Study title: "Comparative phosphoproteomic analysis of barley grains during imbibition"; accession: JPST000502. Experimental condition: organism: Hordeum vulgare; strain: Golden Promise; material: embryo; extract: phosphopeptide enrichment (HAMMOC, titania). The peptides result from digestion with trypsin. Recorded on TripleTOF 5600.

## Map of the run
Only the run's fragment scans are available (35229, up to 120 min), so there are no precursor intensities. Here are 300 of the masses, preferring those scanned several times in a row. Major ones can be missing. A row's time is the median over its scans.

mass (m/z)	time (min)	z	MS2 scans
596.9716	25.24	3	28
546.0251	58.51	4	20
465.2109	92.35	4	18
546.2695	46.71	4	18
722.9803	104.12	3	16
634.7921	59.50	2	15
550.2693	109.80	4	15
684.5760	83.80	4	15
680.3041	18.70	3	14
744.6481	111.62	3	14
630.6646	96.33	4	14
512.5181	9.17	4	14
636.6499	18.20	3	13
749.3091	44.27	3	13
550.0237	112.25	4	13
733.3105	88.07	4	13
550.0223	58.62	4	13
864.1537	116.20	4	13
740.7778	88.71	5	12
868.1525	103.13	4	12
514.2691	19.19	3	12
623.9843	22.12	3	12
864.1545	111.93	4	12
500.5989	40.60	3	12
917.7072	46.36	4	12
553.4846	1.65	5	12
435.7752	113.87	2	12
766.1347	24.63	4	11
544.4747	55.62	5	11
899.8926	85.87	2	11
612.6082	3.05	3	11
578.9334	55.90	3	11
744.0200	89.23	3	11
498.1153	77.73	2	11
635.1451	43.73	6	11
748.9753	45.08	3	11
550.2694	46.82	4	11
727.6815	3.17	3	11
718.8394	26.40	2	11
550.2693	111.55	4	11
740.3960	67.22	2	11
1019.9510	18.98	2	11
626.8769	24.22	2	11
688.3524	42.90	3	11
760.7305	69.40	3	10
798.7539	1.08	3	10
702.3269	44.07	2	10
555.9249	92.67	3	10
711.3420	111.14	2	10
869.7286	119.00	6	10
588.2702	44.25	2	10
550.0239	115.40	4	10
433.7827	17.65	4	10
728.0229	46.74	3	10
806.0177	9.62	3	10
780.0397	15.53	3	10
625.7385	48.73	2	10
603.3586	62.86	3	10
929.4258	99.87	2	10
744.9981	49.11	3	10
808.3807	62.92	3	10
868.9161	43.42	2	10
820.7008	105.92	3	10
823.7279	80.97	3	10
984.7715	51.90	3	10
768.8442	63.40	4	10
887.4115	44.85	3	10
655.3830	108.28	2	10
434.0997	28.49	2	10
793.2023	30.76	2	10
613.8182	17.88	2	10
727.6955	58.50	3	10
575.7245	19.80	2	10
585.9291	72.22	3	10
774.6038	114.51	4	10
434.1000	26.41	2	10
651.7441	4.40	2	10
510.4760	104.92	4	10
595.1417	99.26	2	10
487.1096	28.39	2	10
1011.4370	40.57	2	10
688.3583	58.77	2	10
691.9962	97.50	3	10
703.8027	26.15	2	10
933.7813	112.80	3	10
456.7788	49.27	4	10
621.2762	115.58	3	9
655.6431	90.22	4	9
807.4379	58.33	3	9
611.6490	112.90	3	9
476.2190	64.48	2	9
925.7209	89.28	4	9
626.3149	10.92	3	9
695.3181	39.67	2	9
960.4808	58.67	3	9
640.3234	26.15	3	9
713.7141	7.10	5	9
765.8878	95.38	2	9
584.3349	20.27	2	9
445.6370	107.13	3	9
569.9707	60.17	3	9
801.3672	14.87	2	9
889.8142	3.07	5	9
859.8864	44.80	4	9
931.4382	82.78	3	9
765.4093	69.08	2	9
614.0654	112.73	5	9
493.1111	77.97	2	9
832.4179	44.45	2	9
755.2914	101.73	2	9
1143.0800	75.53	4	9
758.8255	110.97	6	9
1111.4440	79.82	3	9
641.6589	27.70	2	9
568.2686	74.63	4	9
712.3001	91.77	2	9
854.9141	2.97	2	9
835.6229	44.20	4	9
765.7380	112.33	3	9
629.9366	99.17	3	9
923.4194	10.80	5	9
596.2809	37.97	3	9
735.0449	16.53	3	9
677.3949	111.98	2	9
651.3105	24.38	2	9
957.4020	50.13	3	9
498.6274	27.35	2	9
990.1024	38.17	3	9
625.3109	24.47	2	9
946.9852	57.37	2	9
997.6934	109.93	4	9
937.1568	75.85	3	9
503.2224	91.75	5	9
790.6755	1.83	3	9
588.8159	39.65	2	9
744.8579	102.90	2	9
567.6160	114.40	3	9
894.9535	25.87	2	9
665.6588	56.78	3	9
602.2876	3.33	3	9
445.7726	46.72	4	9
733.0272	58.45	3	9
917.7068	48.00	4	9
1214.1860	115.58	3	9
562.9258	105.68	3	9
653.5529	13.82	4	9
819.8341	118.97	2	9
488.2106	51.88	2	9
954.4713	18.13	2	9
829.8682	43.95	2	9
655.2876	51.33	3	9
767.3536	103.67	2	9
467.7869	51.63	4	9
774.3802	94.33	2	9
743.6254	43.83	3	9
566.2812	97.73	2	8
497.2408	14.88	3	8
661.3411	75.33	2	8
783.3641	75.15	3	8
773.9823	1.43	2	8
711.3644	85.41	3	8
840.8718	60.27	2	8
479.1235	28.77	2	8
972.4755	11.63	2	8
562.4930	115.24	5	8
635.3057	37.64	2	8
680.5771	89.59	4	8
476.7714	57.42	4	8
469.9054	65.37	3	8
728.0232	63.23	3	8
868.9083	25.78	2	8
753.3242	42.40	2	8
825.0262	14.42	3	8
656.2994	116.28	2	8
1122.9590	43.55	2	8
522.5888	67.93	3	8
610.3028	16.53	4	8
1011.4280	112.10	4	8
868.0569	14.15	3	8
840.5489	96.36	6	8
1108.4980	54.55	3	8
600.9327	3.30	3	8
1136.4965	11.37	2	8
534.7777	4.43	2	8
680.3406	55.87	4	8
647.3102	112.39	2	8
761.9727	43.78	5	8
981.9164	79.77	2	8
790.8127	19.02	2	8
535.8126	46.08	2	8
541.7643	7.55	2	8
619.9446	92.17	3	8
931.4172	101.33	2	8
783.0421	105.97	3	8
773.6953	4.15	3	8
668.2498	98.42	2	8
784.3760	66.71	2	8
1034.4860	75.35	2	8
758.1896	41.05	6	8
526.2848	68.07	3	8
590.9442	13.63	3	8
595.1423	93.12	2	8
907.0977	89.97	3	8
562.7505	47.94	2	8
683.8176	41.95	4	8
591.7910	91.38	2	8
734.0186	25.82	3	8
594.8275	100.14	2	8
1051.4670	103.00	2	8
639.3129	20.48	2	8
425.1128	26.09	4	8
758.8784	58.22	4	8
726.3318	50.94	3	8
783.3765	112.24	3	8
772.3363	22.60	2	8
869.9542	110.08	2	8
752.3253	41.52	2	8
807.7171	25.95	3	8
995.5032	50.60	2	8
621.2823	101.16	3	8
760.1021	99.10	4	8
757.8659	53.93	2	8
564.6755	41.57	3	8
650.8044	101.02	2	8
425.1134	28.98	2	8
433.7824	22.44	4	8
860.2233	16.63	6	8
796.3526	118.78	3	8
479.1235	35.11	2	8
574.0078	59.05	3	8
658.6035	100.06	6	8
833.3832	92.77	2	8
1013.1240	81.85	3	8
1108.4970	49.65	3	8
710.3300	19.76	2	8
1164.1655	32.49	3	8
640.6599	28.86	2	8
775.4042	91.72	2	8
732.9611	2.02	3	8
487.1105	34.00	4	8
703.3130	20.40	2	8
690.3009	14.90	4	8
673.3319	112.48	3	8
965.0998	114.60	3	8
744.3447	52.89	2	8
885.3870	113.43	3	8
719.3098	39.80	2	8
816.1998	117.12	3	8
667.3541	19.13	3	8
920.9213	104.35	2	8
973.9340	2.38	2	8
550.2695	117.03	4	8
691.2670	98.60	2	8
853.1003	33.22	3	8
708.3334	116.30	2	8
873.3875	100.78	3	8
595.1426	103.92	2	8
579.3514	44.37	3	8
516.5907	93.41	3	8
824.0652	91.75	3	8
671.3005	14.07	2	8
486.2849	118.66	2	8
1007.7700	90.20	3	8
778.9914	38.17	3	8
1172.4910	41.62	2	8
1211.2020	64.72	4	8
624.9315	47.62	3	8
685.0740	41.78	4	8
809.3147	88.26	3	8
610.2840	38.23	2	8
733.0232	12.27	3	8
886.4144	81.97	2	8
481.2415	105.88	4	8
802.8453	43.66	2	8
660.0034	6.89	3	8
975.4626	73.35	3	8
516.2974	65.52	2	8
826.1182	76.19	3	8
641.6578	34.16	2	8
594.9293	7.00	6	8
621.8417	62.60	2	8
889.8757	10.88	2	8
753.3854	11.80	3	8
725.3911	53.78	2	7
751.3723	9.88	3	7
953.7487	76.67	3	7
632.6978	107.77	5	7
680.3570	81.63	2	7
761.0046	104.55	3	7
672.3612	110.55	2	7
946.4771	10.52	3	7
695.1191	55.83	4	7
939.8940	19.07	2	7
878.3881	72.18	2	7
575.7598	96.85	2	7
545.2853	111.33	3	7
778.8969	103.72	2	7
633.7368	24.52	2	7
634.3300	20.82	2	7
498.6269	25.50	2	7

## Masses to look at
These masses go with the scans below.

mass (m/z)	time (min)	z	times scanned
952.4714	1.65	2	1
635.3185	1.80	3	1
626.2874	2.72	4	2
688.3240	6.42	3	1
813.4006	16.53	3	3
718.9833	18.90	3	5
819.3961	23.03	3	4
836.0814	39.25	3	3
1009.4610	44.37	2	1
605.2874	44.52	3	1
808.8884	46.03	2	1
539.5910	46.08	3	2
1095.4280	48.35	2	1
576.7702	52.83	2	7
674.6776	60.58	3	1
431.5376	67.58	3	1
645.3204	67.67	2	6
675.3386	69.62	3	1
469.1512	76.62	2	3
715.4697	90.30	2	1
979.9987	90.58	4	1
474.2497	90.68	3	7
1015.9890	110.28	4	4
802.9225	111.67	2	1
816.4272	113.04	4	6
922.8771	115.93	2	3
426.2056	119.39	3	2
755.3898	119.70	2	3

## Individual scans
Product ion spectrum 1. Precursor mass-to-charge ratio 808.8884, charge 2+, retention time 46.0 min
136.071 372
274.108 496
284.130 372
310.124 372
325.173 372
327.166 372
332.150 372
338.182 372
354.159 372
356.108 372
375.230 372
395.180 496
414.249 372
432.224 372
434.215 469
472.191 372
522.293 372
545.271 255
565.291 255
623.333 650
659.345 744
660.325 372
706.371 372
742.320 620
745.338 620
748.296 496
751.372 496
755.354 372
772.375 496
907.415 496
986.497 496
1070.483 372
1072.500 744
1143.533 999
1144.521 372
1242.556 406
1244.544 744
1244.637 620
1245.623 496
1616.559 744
Fragment annotation:
375.230 y3+
522.293 y4+
659.345 y5+
1072.500 y8+
1143.533 y9+
1242.556 b11+
Candidates, best first:
- GDSLTASYYHFVEK, strong, 90%

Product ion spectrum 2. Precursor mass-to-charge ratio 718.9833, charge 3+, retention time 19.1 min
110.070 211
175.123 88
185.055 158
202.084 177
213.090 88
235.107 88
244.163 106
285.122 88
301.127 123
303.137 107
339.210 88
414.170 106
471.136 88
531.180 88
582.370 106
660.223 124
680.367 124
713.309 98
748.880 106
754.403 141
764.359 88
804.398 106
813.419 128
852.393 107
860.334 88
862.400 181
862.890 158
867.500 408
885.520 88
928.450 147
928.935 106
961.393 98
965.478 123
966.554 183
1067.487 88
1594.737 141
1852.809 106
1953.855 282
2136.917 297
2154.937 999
Fragment annotation:
110.070 imm(H)
185.055 b2-NH3+
202.084 b2+
244.163 y2+
285.122 b3-H2O+
301.127 internal YH
414.170 b4-H2O+
531.180 internal DDYH
582.370 y5-H3PO4+
713.309 prec-NH3+++
748.880 y13-H3PO4++
852.393 y7+
862.400 y14++
867.500 y8-H3PO4+
928.450 y16-H3PO4++
965.478 y8+
966.554 y9-H3PO4+
1594.737 y13+
1852.809 y15+
1953.855 y16+
2154.937 prec+
Candidates, best first:
- SNTEEDDYHVIGDLRS(+79.97)PK, very strong, 99%

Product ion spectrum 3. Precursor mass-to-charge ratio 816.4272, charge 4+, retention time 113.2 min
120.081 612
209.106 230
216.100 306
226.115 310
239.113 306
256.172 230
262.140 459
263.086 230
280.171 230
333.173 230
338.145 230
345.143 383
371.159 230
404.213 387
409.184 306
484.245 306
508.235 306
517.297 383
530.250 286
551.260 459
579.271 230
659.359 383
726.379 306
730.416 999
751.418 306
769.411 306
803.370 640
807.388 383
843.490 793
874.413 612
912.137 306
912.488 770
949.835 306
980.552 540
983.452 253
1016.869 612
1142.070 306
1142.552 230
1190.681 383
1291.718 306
Fragment annotation:
216.100 b2+
262.140 y2+
333.173 y3+
338.145 internal AHE
345.143 b3+
404.213 y4+
409.184 internal AAHE
517.297 y5+
730.416 y8+
807.388 b24+++
843.490 y9+
912.137 y28+++
949.835 y29+++
980.552 y10+
1142.070 b23++
1190.681 y12+
1291.718 y13+
Candidates, best first:
- TNEALVAAHEAASEAGHAQITPLHLAAALAADK, strong, 90%

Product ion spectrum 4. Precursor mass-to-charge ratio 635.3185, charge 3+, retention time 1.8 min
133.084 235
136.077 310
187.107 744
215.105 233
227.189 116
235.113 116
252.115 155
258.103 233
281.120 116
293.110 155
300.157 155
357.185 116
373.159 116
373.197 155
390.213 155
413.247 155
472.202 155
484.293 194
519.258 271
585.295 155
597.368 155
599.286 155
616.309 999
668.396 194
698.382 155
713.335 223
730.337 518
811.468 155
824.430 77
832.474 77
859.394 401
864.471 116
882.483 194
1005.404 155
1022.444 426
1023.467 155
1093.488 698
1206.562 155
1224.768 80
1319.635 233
Fragment annotation:
136.077 imm(Y)
187.107 a2+
215.105 b2+
300.157 internal DAL
390.213 y4+
472.202 b5+
519.258 y5+
585.295 b6+
599.286 y6-NH3+
616.309 y6+
698.382 b7+
713.335 y7-NH3+
730.337 y7+
811.468 b8+
859.394 y8+
864.471 b9-H2O+
882.483 b9+
1022.444 y9+
1093.488 y10+
1206.562 y11+
1319.635 y12+
Candidates, best first:
- DVADALLLAYENPEASGR, very strong, 99%

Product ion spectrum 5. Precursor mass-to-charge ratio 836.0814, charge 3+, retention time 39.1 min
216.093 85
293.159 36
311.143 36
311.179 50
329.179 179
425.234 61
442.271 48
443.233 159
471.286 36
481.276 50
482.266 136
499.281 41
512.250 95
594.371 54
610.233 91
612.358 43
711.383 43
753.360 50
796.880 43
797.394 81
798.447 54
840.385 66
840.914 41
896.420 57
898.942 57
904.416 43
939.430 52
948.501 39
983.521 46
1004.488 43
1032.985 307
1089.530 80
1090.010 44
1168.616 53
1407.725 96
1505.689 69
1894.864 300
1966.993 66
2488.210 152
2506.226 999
Fragment annotation:
329.179 b3+
425.234 b4-NH3+
442.271 b4+
443.233 y4+
481.276 b5-H2O+
482.266 b5-NH3+
499.281 b5+
512.250 y5-H3PO4+
594.371 b6-H2O+
610.233 y5+
711.383 y7-H3PO4+
753.360 y15++
796.880 y16++
840.385 y17++
898.942 y19-H3PO4++
904.416 y18++
939.430 y19-NH3++
983.521 b10-H2O+
1004.488 y20++
1032.985 y21++
1089.530 y22++
1168.616 y12-H3PO4+
1407.725 y15-H3PO4+
1505.689 y15+
1894.864 y19+
1966.993 y21-H3PO4+
2506.226 prec+
Candidates, best first:
- QSLIGISQSSPAAGEALSAKS(+79.97)PNGR, very strong, 99%

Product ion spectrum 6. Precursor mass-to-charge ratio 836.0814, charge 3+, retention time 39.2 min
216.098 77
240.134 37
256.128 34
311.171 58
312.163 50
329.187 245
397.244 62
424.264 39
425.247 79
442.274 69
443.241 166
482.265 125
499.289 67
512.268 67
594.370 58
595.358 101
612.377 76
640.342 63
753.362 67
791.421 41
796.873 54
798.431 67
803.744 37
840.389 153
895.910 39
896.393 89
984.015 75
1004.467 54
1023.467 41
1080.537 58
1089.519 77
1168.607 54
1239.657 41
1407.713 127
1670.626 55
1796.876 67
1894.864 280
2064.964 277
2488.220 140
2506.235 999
Same precursor as scan 5 and at about the same time. Shared peaks include that scan's b5+, y4+, y15++, y16++, y17++, y19+, y20++ and y22++.
Fragment annotation:
216.098 b2+
240.134 internal PAA
256.128 internal SPA
311.171 b3-H2O+
329.187 b3+
424.264 b4-H2O+
425.247 b4-NH3+
442.274 b4+
443.241 y4+
482.265 b5-NH3+
499.289 b5+
512.268 y5-H3PO4+
594.370 b6-H2O+
612.377 b6+
640.342 y6-H3PO4+
753.362 y15++
796.873 y16++
798.431 y8-H3PO4+
840.389 y17++
895.910 y18-NH3++
896.393 y8+
984.015 y21-H3PO4++
1004.467 y20++
1080.537 y10+
1089.519 y22++
1168.607 y12-H3PO4+
1239.657 y13-H3PO4+
1407.713 y15-H3PO4+
1796.876 y19-H3PO4+
1894.864 y19+
2064.964 y21+
2506.235 prec+
Candidates, best first:
- QSLIGISQSSPAAGEALSAKS(+79.97)PNGR, very strong, 98%

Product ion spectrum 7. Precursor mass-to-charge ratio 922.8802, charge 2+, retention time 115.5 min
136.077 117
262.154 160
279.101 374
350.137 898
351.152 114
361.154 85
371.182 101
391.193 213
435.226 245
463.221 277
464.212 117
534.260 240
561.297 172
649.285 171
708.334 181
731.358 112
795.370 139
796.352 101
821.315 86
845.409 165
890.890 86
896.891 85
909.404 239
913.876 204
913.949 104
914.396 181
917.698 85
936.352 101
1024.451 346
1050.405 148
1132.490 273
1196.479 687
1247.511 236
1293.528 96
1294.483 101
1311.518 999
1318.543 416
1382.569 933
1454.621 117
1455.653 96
Fragment annotation:
136.077 imm(Y)
262.154 y2+
279.101 b2+
350.137 b3+
391.193 y3+
435.226 a4+
463.221 b4+
534.260 b5+
561.297 y5+
649.285 b6+
708.334 y6+
795.370 y7+
821.315 b8+
845.409 y8-CH4SO+
890.890 prec-CH4SO++
909.404 y8+
913.876 prec-H2O++
936.352 b9+
1024.451 y9+
1050.405 b10+
1132.490 y11-CH4SO+
1196.479 y11+
1247.511 y12-CH4SO+
1294.483 y12-NH3+
1311.518 y12+
1382.569 y13+
Candidates, best first:
- YDALADGDDNSM(+15.99)GLESR, very strong, 99%

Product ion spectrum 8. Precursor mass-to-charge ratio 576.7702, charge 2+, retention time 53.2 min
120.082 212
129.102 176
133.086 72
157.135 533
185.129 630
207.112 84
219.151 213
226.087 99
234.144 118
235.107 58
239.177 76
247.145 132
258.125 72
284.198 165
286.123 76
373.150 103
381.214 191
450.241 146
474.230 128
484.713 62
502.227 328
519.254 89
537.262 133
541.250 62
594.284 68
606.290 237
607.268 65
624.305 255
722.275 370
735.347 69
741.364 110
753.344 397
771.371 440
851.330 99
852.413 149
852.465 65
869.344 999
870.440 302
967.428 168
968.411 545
Fragment annotation:
120.082 imm(F)
129.102 y1-H2O+
157.135 a2+
185.129 b2+
207.112 internal FS-CO
219.151 internal VF-CO
234.144 y2+
235.107 internal FS
247.145 internal VF
284.198 b3+
381.214 y3+
450.241 y4-H3PO4+
484.713 y8++
537.262 y5-H3PO4+
541.250 y9++
624.305 y6-H3PO4+
722.275 y6+
771.371 y7-H3PO4+
851.330 y7-H2O+
869.344 y7+
870.440 y8-H3PO4+
968.411 y8+
Candidates, best first:
- ALVFSSS(+79.97)FSK, strong, 85%
- ALVFSS(+79.97)SFSK, very weak, 15%
Same sequence; the site is what is uncertain.

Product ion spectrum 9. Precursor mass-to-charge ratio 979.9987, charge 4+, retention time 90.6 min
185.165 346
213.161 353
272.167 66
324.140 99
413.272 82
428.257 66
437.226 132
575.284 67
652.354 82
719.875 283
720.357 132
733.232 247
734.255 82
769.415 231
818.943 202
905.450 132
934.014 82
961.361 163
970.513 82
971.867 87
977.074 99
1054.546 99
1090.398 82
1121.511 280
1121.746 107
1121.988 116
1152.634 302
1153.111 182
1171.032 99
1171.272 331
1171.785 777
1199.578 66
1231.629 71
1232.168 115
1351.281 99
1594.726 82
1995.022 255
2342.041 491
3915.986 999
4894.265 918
Fragment annotation:
324.140 b2+
428.257 y8++
437.226 b3+
652.354 b5+
719.875 y13++
769.415 y14++
818.943 y15++
905.450 b8-H3PO4+
971.867 y28+++
1054.546 y19++
1152.634 y21++
1594.726 b15-H2O+
1995.022 y18+
3915.986 prec+
Candidates, best first:
- WHLSKPSS(+79.97)PPASVSAPVLETQVVPPEMERPGLVGTR selected as M+1, weak, 60%
- WHLSKPS(+79.97)SPPASVSAPVLETQVVPPEMERPGLVGTR selected as M+1, very weak, 15%
- WHLSKPSSPPAS(+79.97)VSAPVLETQVVPPEMERPGLVGTR selected as M+1, very weak, 10%
Same sequence; the site is what is uncertain.

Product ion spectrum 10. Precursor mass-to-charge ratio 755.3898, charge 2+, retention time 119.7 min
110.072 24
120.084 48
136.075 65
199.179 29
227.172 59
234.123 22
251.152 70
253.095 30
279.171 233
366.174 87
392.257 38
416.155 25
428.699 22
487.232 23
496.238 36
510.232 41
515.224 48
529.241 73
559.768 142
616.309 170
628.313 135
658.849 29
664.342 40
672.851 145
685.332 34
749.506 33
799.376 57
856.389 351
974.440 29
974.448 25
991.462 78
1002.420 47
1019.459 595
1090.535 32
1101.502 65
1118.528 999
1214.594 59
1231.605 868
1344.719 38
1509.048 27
Fragment annotation:
110.072 imm(H)
120.084 imm(F)
136.075 imm(Y)
251.152 b2+
253.095 internal HD
279.171 y2+
366.174 b3+
392.257 y3+
416.155 internal HDY
428.699 b8++
510.232 b9++
515.224 internal HDYV
529.241 b4+
559.768 b10++
616.309 b11++
628.313 b5+
664.342 b12-NH3++
672.851 b12++
685.332 b6+
799.376 b7+
856.389 b8+
991.462 a9+
1002.420 b9-NH3+
1019.459 b9+
1090.535 a10+
1101.502 b10-NH3+
1118.528 b10+
1214.594 b11-NH3+
1231.605 b11+
1344.719 b12+
Candidates, best first:
- IHDYVGNGYVILF, very strong, 99%

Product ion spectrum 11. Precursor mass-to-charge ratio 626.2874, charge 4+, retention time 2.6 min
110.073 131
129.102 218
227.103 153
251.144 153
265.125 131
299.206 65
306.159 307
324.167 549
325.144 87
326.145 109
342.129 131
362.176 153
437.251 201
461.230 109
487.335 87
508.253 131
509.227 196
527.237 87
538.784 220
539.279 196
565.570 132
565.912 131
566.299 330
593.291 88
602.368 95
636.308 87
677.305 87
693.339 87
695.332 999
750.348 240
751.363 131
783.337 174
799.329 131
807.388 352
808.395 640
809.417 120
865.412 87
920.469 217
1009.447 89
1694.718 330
Fragment annotation:
110.073 imm(H)
129.102 y1-H2O+
227.103 internal PE
306.159 b3-H2O+
324.167 b3+
342.129 internal PED
437.251 b4+
487.335 y4+
565.570 y13+++
566.299 b5+
602.368 y5+
677.305 y10++
695.332 b6+
799.329 y12++
1694.718 y13+
Candidates, best first:
- SVHIEEIPEDNTAGC(+305.07)DAIRK, very weak, 35%

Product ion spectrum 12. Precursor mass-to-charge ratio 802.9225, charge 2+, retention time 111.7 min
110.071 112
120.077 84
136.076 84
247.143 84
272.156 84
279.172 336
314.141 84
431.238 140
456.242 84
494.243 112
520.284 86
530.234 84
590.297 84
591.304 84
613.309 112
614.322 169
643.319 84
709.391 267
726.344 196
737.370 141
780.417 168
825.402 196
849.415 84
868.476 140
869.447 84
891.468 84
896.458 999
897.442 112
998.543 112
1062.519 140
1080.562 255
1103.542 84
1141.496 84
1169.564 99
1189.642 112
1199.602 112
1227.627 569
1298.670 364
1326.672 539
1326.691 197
Fragment annotation:
247.143 internal FV
279.172 y2+
614.322 b12++
709.391 y6+
726.344 b7+
737.370 b14++
780.417 y7+
896.458 b9+
1062.519 b11-H2O+
1080.562 b11+
1227.627 b12+
1326.672 b13+
Candidates, best first:
- RAGQPSEVAPSFVFL, very strong, 99%

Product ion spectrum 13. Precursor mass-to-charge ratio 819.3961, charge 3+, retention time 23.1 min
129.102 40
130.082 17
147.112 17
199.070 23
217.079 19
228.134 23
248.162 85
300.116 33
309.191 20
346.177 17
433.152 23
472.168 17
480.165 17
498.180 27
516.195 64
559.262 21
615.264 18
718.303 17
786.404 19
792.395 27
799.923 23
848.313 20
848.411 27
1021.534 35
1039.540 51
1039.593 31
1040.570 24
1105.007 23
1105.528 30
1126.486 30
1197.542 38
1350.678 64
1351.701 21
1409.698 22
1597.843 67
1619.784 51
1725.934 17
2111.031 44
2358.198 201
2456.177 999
Fragment annotation:
129.102 y1-H2O+
147.112 y1+
199.070 b2-H2O+
217.079 b2+
248.162 y2+
346.177 internal PFT
433.152 b4+
516.195 b5-H2O+
615.264 b6-H2O+
848.411 y15++
1039.540 y10-H3PO4+
1105.007 b20++
1597.843 y15-H3PO4+
1725.934 y16-H3PO4+
2111.031 b20-H3PO4+
2456.177 prec+
Candidates, best first:
- DTDTTVKPFTNVPSRPGS(+79.97)IDTK, weak, 50%
- DTDTTVKPFTNVPS(+79.97)RPGSIDTK, weak, 40%
Same sequence; the site is what is uncertain.

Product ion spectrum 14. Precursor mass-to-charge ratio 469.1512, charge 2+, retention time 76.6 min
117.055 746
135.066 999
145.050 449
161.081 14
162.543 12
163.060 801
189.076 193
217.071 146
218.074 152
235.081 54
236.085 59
Fragment annotation: none
Candidates, best first: unknown

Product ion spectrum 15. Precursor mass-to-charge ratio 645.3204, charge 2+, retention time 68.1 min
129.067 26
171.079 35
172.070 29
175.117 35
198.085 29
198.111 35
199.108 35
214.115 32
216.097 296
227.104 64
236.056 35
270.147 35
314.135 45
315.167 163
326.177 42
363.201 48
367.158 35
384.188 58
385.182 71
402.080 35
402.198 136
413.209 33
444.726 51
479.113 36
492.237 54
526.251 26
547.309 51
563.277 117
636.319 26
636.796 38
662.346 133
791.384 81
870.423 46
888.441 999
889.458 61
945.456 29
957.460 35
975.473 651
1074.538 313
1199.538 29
Fragment annotation:
175.117 y1+
198.085 b2-H2O+
199.108 internal PE-CO
216.097 b2+
227.104 internal PE
314.135 internal SPE
315.167 b3+
363.201 y3+
384.188 b4-H2O+
402.198 b4+
444.726 y8++
492.237 y4+
526.251 internal PEVAE
563.277 y5+
636.319 prec-H2O++
636.796 prec-NH3++
662.346 y6+
791.384 y7+
870.423 y8-H2O+
888.441 y8+
957.460 y9-H2O+
975.473 y9+
1074.538 y10+
Candidates, best first:
- TNVSPEVAESTR, very strong, 99%

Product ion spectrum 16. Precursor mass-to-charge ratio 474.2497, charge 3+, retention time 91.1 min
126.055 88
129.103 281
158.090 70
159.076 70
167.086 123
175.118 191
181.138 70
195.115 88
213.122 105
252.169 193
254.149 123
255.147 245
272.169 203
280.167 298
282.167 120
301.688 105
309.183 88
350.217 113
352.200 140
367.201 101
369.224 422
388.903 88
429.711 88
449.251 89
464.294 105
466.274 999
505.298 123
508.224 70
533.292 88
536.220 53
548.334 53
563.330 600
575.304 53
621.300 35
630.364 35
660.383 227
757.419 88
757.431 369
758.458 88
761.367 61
Fragment annotation:
158.090 y1-NH3+
159.076 b2+
175.118 y1+
195.115 internal PP
255.147 y2-NH3+
272.169 y2+
282.167 y5++
352.200 y3-NH3+
369.224 y3+
429.711 b8++
449.251 y4-NH3+
466.274 y4+
536.220 b5+
548.334 y10++
563.330 y5+
660.383 y6+
757.431 y7+
761.367 b7+
Candidates, best first:
- ASS(+79.97)PLKPPPPPPR, strong, 95%

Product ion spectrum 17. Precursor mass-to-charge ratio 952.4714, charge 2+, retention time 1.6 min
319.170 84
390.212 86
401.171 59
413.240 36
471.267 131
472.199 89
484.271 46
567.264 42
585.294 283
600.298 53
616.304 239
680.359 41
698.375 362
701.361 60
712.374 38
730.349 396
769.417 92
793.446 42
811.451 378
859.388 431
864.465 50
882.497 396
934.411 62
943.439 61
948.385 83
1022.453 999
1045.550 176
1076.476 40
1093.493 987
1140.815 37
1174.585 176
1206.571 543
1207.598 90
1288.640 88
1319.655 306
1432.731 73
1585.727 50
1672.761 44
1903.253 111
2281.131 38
Same neutral mass as scan 4, in a different charge state and at about the same time. Shared peaks include scan 4's y4+, y6+, y7+, y8+, y9+, y10+, y11+ and y12+.
Fragment annotation:
319.170 y3+
390.212 y4+
401.171 b4+
413.240 internal DALL
472.199 b5+
585.294 b6+
616.304 y6+
680.359 b7-H2O+
698.375 b7+
730.349 y7+
793.446 b8-H2O+
811.451 b8+
859.388 y8+
882.497 b9+
1022.453 y9+
1045.550 b10+
1076.476 y10-NH3+
1093.493 y10+
1174.585 b11+
1206.571 y11+
1288.640 b12+
1319.655 y12+
1432.731 y13+
Candidates, best first:
- DVADALLLAYENPEASGR, very strong, 99%

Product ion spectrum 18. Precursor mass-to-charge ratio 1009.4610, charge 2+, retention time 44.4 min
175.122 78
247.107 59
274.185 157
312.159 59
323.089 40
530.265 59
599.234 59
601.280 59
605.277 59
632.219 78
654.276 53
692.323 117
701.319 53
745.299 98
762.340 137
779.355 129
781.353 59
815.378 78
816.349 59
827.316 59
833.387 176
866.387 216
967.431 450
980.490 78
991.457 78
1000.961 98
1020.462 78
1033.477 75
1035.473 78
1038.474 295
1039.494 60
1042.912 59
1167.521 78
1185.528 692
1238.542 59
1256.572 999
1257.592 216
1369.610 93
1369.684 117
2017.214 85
Fragment annotation:
175.122 y1+
274.185 y2+
605.277 y5+
632.219 b6-NH3+
692.323 y6+
762.340 b7+
779.355 y7+
815.378 b8-H2O+
816.349 b8-NH3+
833.387 b8+
866.387 y8+
967.431 y9+
1000.961 prec-NH3++
1020.462 y10-H2O+
1033.477 b10-H2O+
1038.474 y10+
1167.521 y11-H2O+
1185.528 y11+
1238.542 y12-H2O+
1256.572 y12+
1369.684 y13+
Candidates, best first:
- GFSDNQIAFATSSSESDVR, very strong, 99%

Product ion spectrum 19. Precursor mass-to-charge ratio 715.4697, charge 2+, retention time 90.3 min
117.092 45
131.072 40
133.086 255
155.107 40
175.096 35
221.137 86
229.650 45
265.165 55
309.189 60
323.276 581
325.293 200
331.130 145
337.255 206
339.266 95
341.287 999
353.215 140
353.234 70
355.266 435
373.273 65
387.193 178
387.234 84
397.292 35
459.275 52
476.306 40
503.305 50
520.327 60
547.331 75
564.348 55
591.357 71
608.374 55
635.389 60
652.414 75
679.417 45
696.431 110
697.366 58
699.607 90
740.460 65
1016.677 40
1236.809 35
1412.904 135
Fragment annotation: none
Candidates, best first: no confident match

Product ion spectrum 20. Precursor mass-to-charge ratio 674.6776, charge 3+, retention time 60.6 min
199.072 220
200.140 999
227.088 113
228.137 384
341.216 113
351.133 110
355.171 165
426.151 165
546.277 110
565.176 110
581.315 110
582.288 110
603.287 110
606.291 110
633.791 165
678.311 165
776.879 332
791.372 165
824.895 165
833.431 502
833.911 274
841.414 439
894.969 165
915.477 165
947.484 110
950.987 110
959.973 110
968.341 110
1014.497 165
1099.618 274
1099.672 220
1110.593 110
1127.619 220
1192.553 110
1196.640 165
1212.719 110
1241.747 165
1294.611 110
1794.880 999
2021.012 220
Fragment annotation:
200.140 a2+
228.137 b2+
341.216 b3+
582.288 y7++
841.414 y12++
Candidates, best first:
- NIINGTVFREPIIC(+305.07)K, very weak, 10%
- NILNGTVFREPIIC(+305.07)K, very weak, 10%
- NILNGTVFREPILC(+305.07)K, very weak, 10%
I/L variants: identical fragment masses.

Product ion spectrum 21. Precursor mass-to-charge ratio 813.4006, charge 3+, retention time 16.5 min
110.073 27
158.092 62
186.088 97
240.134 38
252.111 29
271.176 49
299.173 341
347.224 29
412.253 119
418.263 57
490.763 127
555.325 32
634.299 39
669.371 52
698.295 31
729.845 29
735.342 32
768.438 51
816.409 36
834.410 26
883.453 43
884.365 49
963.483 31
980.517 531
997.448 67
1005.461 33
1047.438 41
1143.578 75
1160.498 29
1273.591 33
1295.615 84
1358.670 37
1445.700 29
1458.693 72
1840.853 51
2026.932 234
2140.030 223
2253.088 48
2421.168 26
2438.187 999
Fragment annotation:
110.073 imm(H)
158.092 a2+
186.088 b2+
252.111 internal NH
271.176 a3+
299.173 b3+
347.224 y3+
412.253 b4+
418.263 y4+
490.763 y9++
555.325 y5+
634.299 internal PDVNHA
669.371 y6+
729.845 b13++
768.438 y7+
883.453 y8+
963.483 y9-NH3+
980.517 y9+
1005.461 y18-NH3++
1143.578 y10+
1295.615 b12+
1358.670 y12+
1445.700 y13+
1458.693 b13+
1840.853 y17+
2026.932 y18+
2140.030 y19+
2253.088 y20+
2438.187 prec+
Candidates, best first:
- NAIIWGNHSSSQYPDVNHATVK, very strong, 99%

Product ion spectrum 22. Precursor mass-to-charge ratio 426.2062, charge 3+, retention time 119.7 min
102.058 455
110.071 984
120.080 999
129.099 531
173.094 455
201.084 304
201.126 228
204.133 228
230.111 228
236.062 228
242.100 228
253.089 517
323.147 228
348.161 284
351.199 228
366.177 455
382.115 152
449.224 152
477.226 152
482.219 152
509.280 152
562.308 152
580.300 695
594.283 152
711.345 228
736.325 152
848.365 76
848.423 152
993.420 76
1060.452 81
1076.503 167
Fragment annotation:
110.071 imm(H)
120.080 imm(F)
173.094 a2+
201.084 b2+
204.133 y2+
230.111 internal AGT
253.089 internal DH
351.199 y3+
366.177 internal LDH
482.219 y9++
509.280 y5+
562.308 y6-H2O+
580.300 y6+
594.283 y11-H2O++
711.345 y7+
848.423 y8+
1076.503 y10+
Candidates, best first:
- AELDHMAGTFGK, very strong, 99%

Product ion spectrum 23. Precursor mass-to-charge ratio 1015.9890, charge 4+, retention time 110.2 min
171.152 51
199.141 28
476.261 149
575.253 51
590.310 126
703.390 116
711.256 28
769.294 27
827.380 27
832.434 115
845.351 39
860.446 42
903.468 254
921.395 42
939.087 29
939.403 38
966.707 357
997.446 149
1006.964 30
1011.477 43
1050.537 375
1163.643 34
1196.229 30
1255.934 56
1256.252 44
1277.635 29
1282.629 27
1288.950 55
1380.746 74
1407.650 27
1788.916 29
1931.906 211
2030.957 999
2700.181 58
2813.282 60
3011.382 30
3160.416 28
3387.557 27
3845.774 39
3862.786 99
Fragment annotation:
171.152 a2+
199.141 b2+
476.261 y4+
575.253 internal PPGGEH
590.310 y5+
703.390 y6+
832.434 y7+
903.468 y8+
1011.477 prec-H2O++++
1050.537 y9+
1163.643 y10+
1255.934 y35+++
1282.629 b14+
1931.906 y36++
2030.957 prec++
3011.382 b29+
3845.774 y36-NH3+
3862.786 y36+
Candidates, best first:
- VVPPGGEHPGAGNIKLS(+79.97)PGHQENTESNNLFAELNPFGR, moderate, 65%
- VVPPGGEHPGAGNIKLSPGHQENTES(+79.97)NNLFAELNPFGR, very weak, 15%
- VVPPGGEHPGAGNIKLSPGHQENT(+79.97)ESNNLFAELNPFGR, very weak, 10%
Same sequence; the site is what is uncertain.

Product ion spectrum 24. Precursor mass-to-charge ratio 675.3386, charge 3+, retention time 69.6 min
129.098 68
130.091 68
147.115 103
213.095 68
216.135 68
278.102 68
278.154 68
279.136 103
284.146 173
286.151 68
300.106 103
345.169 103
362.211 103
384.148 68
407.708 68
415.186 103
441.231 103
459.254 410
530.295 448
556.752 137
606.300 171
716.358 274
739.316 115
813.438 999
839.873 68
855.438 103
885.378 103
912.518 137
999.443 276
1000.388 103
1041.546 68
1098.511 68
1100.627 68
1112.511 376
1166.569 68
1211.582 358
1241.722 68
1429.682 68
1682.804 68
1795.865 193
Fragment annotation:
147.115 y1+
459.254 y5+
530.295 y6+
556.752 b9++
606.300 b10++
739.316 b6+
813.438 y8+
999.443 b8+
1112.511 b9+
1211.582 b10+
Candidates, best first:
- NFQHPDPYIVPWAPGGTK, strong, 90%

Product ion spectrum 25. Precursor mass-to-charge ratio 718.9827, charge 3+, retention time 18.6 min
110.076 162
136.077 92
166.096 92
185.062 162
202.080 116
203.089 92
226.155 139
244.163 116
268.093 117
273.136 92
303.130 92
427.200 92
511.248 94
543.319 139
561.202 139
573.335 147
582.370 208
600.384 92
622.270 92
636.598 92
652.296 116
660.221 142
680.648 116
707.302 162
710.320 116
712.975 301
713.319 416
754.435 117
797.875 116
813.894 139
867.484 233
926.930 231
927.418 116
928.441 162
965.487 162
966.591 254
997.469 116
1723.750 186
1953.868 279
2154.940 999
The same precursor as scan 2 and at about the same time. Recurring here: scan 2's b2+, y2+, y8+ and y16+.
Fragment annotation:
136.077 imm(Y)
202.080 b2+
226.155 y2-H2O+
244.163 y2+
303.130 b3+
582.370 y5-H3PO4+
712.975 prec-H2O+++
713.319 prec-NH3+++
754.435 y7-H3PO4+
797.875 y13++
928.441 y16-H3PO4++
965.487 y8+
966.591 y9-H3PO4+
1723.750 y14+
1953.868 y16+
2154.940 prec+
Candidates, best first:
- SNTEEDDYHVIGDLRS(+79.97)PK, very strong, 99%

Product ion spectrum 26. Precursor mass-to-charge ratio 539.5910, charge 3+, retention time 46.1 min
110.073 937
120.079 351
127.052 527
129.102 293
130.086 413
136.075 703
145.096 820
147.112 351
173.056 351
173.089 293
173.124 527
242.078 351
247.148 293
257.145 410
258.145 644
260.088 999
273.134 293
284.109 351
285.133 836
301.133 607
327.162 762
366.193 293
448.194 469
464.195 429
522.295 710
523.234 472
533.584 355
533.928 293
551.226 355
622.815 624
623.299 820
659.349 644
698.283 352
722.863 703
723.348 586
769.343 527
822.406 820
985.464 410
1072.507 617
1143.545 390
The same neutral mass as scan 1, in a different charge state and at about the same time. Recurring here: scan 1's y4+, y5+, y8+ and y9+.
Fragment annotation:
110.073 imm(H)
120.079 imm(F)
129.102 y1-H2O+
130.086 y1-NH3+
136.075 imm(Y)
147.112 y1+
173.056 b2+
242.078 b3-H2O+
258.145 y2-H2O+
260.088 b3+
285.133 internal HF
448.194 internal YHF
464.195 internal YYH
522.295 y4+
533.584 prec-H2O+++
551.226 internal SYYH
659.349 y5+
722.863 y12++
822.406 y6+
985.464 y7+
1072.507 y8+
1143.545 y9+
Candidates, best first:
- GDSLTASYYHFVEK, very strong, 99%

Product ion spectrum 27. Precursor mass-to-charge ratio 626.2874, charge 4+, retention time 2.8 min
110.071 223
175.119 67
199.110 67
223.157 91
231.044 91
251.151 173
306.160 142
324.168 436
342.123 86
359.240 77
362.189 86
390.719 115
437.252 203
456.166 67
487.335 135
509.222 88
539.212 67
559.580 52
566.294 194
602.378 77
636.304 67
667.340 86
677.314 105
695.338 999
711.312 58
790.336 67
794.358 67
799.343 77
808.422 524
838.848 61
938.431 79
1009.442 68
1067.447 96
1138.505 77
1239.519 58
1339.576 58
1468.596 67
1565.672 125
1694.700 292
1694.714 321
Fragment annotation:
110.071 imm(H)
223.157 internal HI-CO
251.151 internal HI
306.160 b3-H2O+
324.168 b3+
437.252 b4+
487.335 y4+
566.294 b5+
667.340 a6+
695.338 b6+
790.336 y12-H2O++
799.343 y12++
808.422 b7+
838.848 y13-H2O++
1138.505 y8+
1694.714 y13+
Candidates, best first:
- SVHIEEIPEDNTAGC(+305.07)DAIRK, strong, 85%

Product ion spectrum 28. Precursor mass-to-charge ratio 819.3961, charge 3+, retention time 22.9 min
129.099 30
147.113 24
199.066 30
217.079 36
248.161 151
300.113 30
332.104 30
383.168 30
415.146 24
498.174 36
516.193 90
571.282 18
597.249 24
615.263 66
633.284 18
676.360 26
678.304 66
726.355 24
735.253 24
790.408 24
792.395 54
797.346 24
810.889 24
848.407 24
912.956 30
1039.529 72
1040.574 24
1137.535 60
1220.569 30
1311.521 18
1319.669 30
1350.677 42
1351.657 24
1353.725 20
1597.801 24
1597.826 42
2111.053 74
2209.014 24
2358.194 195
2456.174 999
Fragment annotation:
147.113 y1+
217.079 b2+
248.161 y2+
332.104 b3+
415.146 b4-H2O+
516.193 b5-H2O+
615.263 b6-H2O+
633.284 b6+
726.355 y13++
797.346 y7+
848.407 y15++
1137.535 y10+
1220.569 b11+
1319.669 b12+
1353.725 y13-H3PO4+
1597.826 y15-H3PO4+
2111.053 b20-H3PO4+
2209.014 b20+
2456.174 prec+
Candidates, best first:
- DTDTTVKPFTNVPSRPGS(+79.97)IDTK, strong, 85%

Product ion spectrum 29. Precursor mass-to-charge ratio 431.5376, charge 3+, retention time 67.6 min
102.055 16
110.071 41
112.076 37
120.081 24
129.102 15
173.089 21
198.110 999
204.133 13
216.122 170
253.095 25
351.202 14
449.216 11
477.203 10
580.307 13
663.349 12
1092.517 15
Compared with scan 22, the neutral mass is about 15.99 Da heavier. Recurring here: scan 22's y2+, y3+ and y6+. Shifted by that mass: that scan's y10+ to 1092.517.
Fragment annotation:
102.055 imm(E)
110.071 imm(H)
120.081 imm(F)
129.102 y1-H2O+
173.089 a2+
204.133 y2+
351.202 y3+
580.307 y6+
663.349 y7-CH4SO+
1092.517 y10+
Candidates, best first:
- AELDHM(+15.99)AGTFGK, strong, 90%

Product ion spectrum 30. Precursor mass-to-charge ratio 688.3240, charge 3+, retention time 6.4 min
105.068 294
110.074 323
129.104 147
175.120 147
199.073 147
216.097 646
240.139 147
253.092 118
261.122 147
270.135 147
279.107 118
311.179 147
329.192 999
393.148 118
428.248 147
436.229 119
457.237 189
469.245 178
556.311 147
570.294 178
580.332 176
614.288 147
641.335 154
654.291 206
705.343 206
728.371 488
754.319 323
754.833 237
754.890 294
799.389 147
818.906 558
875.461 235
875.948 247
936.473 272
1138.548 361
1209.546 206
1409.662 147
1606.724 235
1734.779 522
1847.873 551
Fragment annotation:
110.074 imm(H)
175.120 y1+
199.073 b2-NH3+
216.097 b2+
253.092 internal DH
329.192 y3+
457.237 b5+
469.245 y5-H3PO4+
556.311 b6+
570.294 y6-H3PO4+
641.335 y7-H3PO4+
705.343 y15-H3PO4++
728.371 y8-H3PO4+
754.319 y15++
754.890 y16-H3PO4++
818.906 b18-H3PO4++
875.461 y19-H3PO4++
936.473 y10-H3PO4+
1209.546 y13-H3PO4+
1409.662 y15-H3PO4+
1606.724 y16+
1734.779 b18+
1847.873 y19+
Candidates, best first:
- SQLGAVSLASDHASATAS(+79.97)PGR, strong, 95%

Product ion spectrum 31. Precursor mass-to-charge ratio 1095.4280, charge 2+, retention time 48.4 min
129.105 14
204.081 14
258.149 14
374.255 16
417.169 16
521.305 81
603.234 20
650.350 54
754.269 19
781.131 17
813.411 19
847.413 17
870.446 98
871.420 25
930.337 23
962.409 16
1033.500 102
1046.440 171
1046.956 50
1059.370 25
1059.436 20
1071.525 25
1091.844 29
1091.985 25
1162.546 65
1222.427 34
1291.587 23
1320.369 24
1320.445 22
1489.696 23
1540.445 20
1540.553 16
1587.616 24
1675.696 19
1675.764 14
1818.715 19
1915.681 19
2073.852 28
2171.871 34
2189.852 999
Fragment annotation:
258.149 y2-NH3+
417.169 b4+
521.305 y4+
603.234 b6+
650.350 y5+
813.411 y6+
870.446 y7+
930.337 b9-H3PO4+
1033.500 y8+
1046.440 prec-H3PO4++
1059.370 b10-H3PO4+
1162.546 y9+
1222.427 b11-H3PO4+
1291.587 y10+
1587.616 y12+
1675.696 y14-H3PO4+
1915.681 b16+
2189.852 prec+
Candidates, best first:
- SAEEDAS(+79.97)EEEYGYEFVQK, very strong, 99%

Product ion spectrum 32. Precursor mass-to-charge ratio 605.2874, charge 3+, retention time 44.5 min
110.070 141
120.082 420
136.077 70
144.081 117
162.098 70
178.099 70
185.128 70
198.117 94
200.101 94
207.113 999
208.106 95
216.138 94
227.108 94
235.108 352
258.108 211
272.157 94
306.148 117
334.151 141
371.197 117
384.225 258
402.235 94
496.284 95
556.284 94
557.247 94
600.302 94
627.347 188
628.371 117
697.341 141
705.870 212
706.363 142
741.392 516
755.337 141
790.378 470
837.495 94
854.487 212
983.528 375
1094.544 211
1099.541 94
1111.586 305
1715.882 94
Fragment annotation:
120.082 imm(F)
185.128 internal AL
207.113 a2+
216.138 y2-H3PO4+
235.108 b2+
258.108 internal QE
306.148 b3+
384.225 y4-H3PO4+
627.347 y6-H3PO4+
697.341 y12++
705.870 y13-H3PO4++
706.363 b13-H2O++
741.392 y14-H3PO4++
790.378 y14++
854.487 y8-H3PO4+
983.528 y9-H3PO4+
1111.586 y10-H3PO4+
Candidates, best first:
- SFADALQENISRPAS(+79.97)K, moderate, 65%
- SFADALQENIS(+79.97)RPASK, very weak, 35%
Same sequence; the site is what is uncertain.

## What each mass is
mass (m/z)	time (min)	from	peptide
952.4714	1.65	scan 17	DVADALLLAYENPEASGR
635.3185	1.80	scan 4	DVADALLLAYENPEASGR
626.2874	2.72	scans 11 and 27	SVHIEEIPEDNTAGC(+305.07)DAIRK
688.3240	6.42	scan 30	SQLGAVSLASDHASATAS(+79.97)PGR
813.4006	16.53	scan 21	NAIIWGNHSSSQYPDVNHATVK
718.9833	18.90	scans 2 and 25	SNTEEDDYHVIGDLRS(+79.97)PK
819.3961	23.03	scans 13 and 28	DTDTTVKPFTNVPSRPGS(+79.97)IDTK
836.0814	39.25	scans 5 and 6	QSLIGISQSSPAAGEALSAKS(+79.97)PNGR
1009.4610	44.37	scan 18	GFSDNQIAFATSSSESDVR
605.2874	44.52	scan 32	SFADALQENISRPAS(+79.97)K (site uncertain)
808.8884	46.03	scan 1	GDSLTASYYHFVEK
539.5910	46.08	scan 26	GDSLTASYYHFVEK
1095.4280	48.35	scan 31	SAEEDAS(+79.97)EEEYGYEFVQK
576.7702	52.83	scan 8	ALVFSSS(+79.97)FSK (site uncertain)
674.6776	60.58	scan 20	NIINGTVFREPIIC(+305.07)K (only a guess)
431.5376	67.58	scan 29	AELDHM(+15.99)AGTFGK
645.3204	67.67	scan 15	TNVSPEVAESTR
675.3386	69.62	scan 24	NFQHPDPYIVPWAPGGTK
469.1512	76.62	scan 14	unlabelled
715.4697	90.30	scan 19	unlabelled
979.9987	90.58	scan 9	WHLSKPSS(+79.97)PPASVSAPVLETQVVPPEMERPGLVGTR selected as M+1 (uncertain)
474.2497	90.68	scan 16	ASS(+79.97)PLKPPPPPPR
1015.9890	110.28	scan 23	VVPPGGEHPGAGNIKLS(+79.97)PGHQENTESNNLFAELNPFGR (site uncertain)
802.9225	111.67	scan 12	RAGQPSEVAPSFVFL
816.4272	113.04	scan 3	TNEALVAAHEAASEAGHAQITPLHLAAALAADK
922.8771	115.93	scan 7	YDALADGDDNSM(+15.99)GLESR
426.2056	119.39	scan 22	AELDHMAGTFGK
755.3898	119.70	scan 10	IHDYVGNGYVILF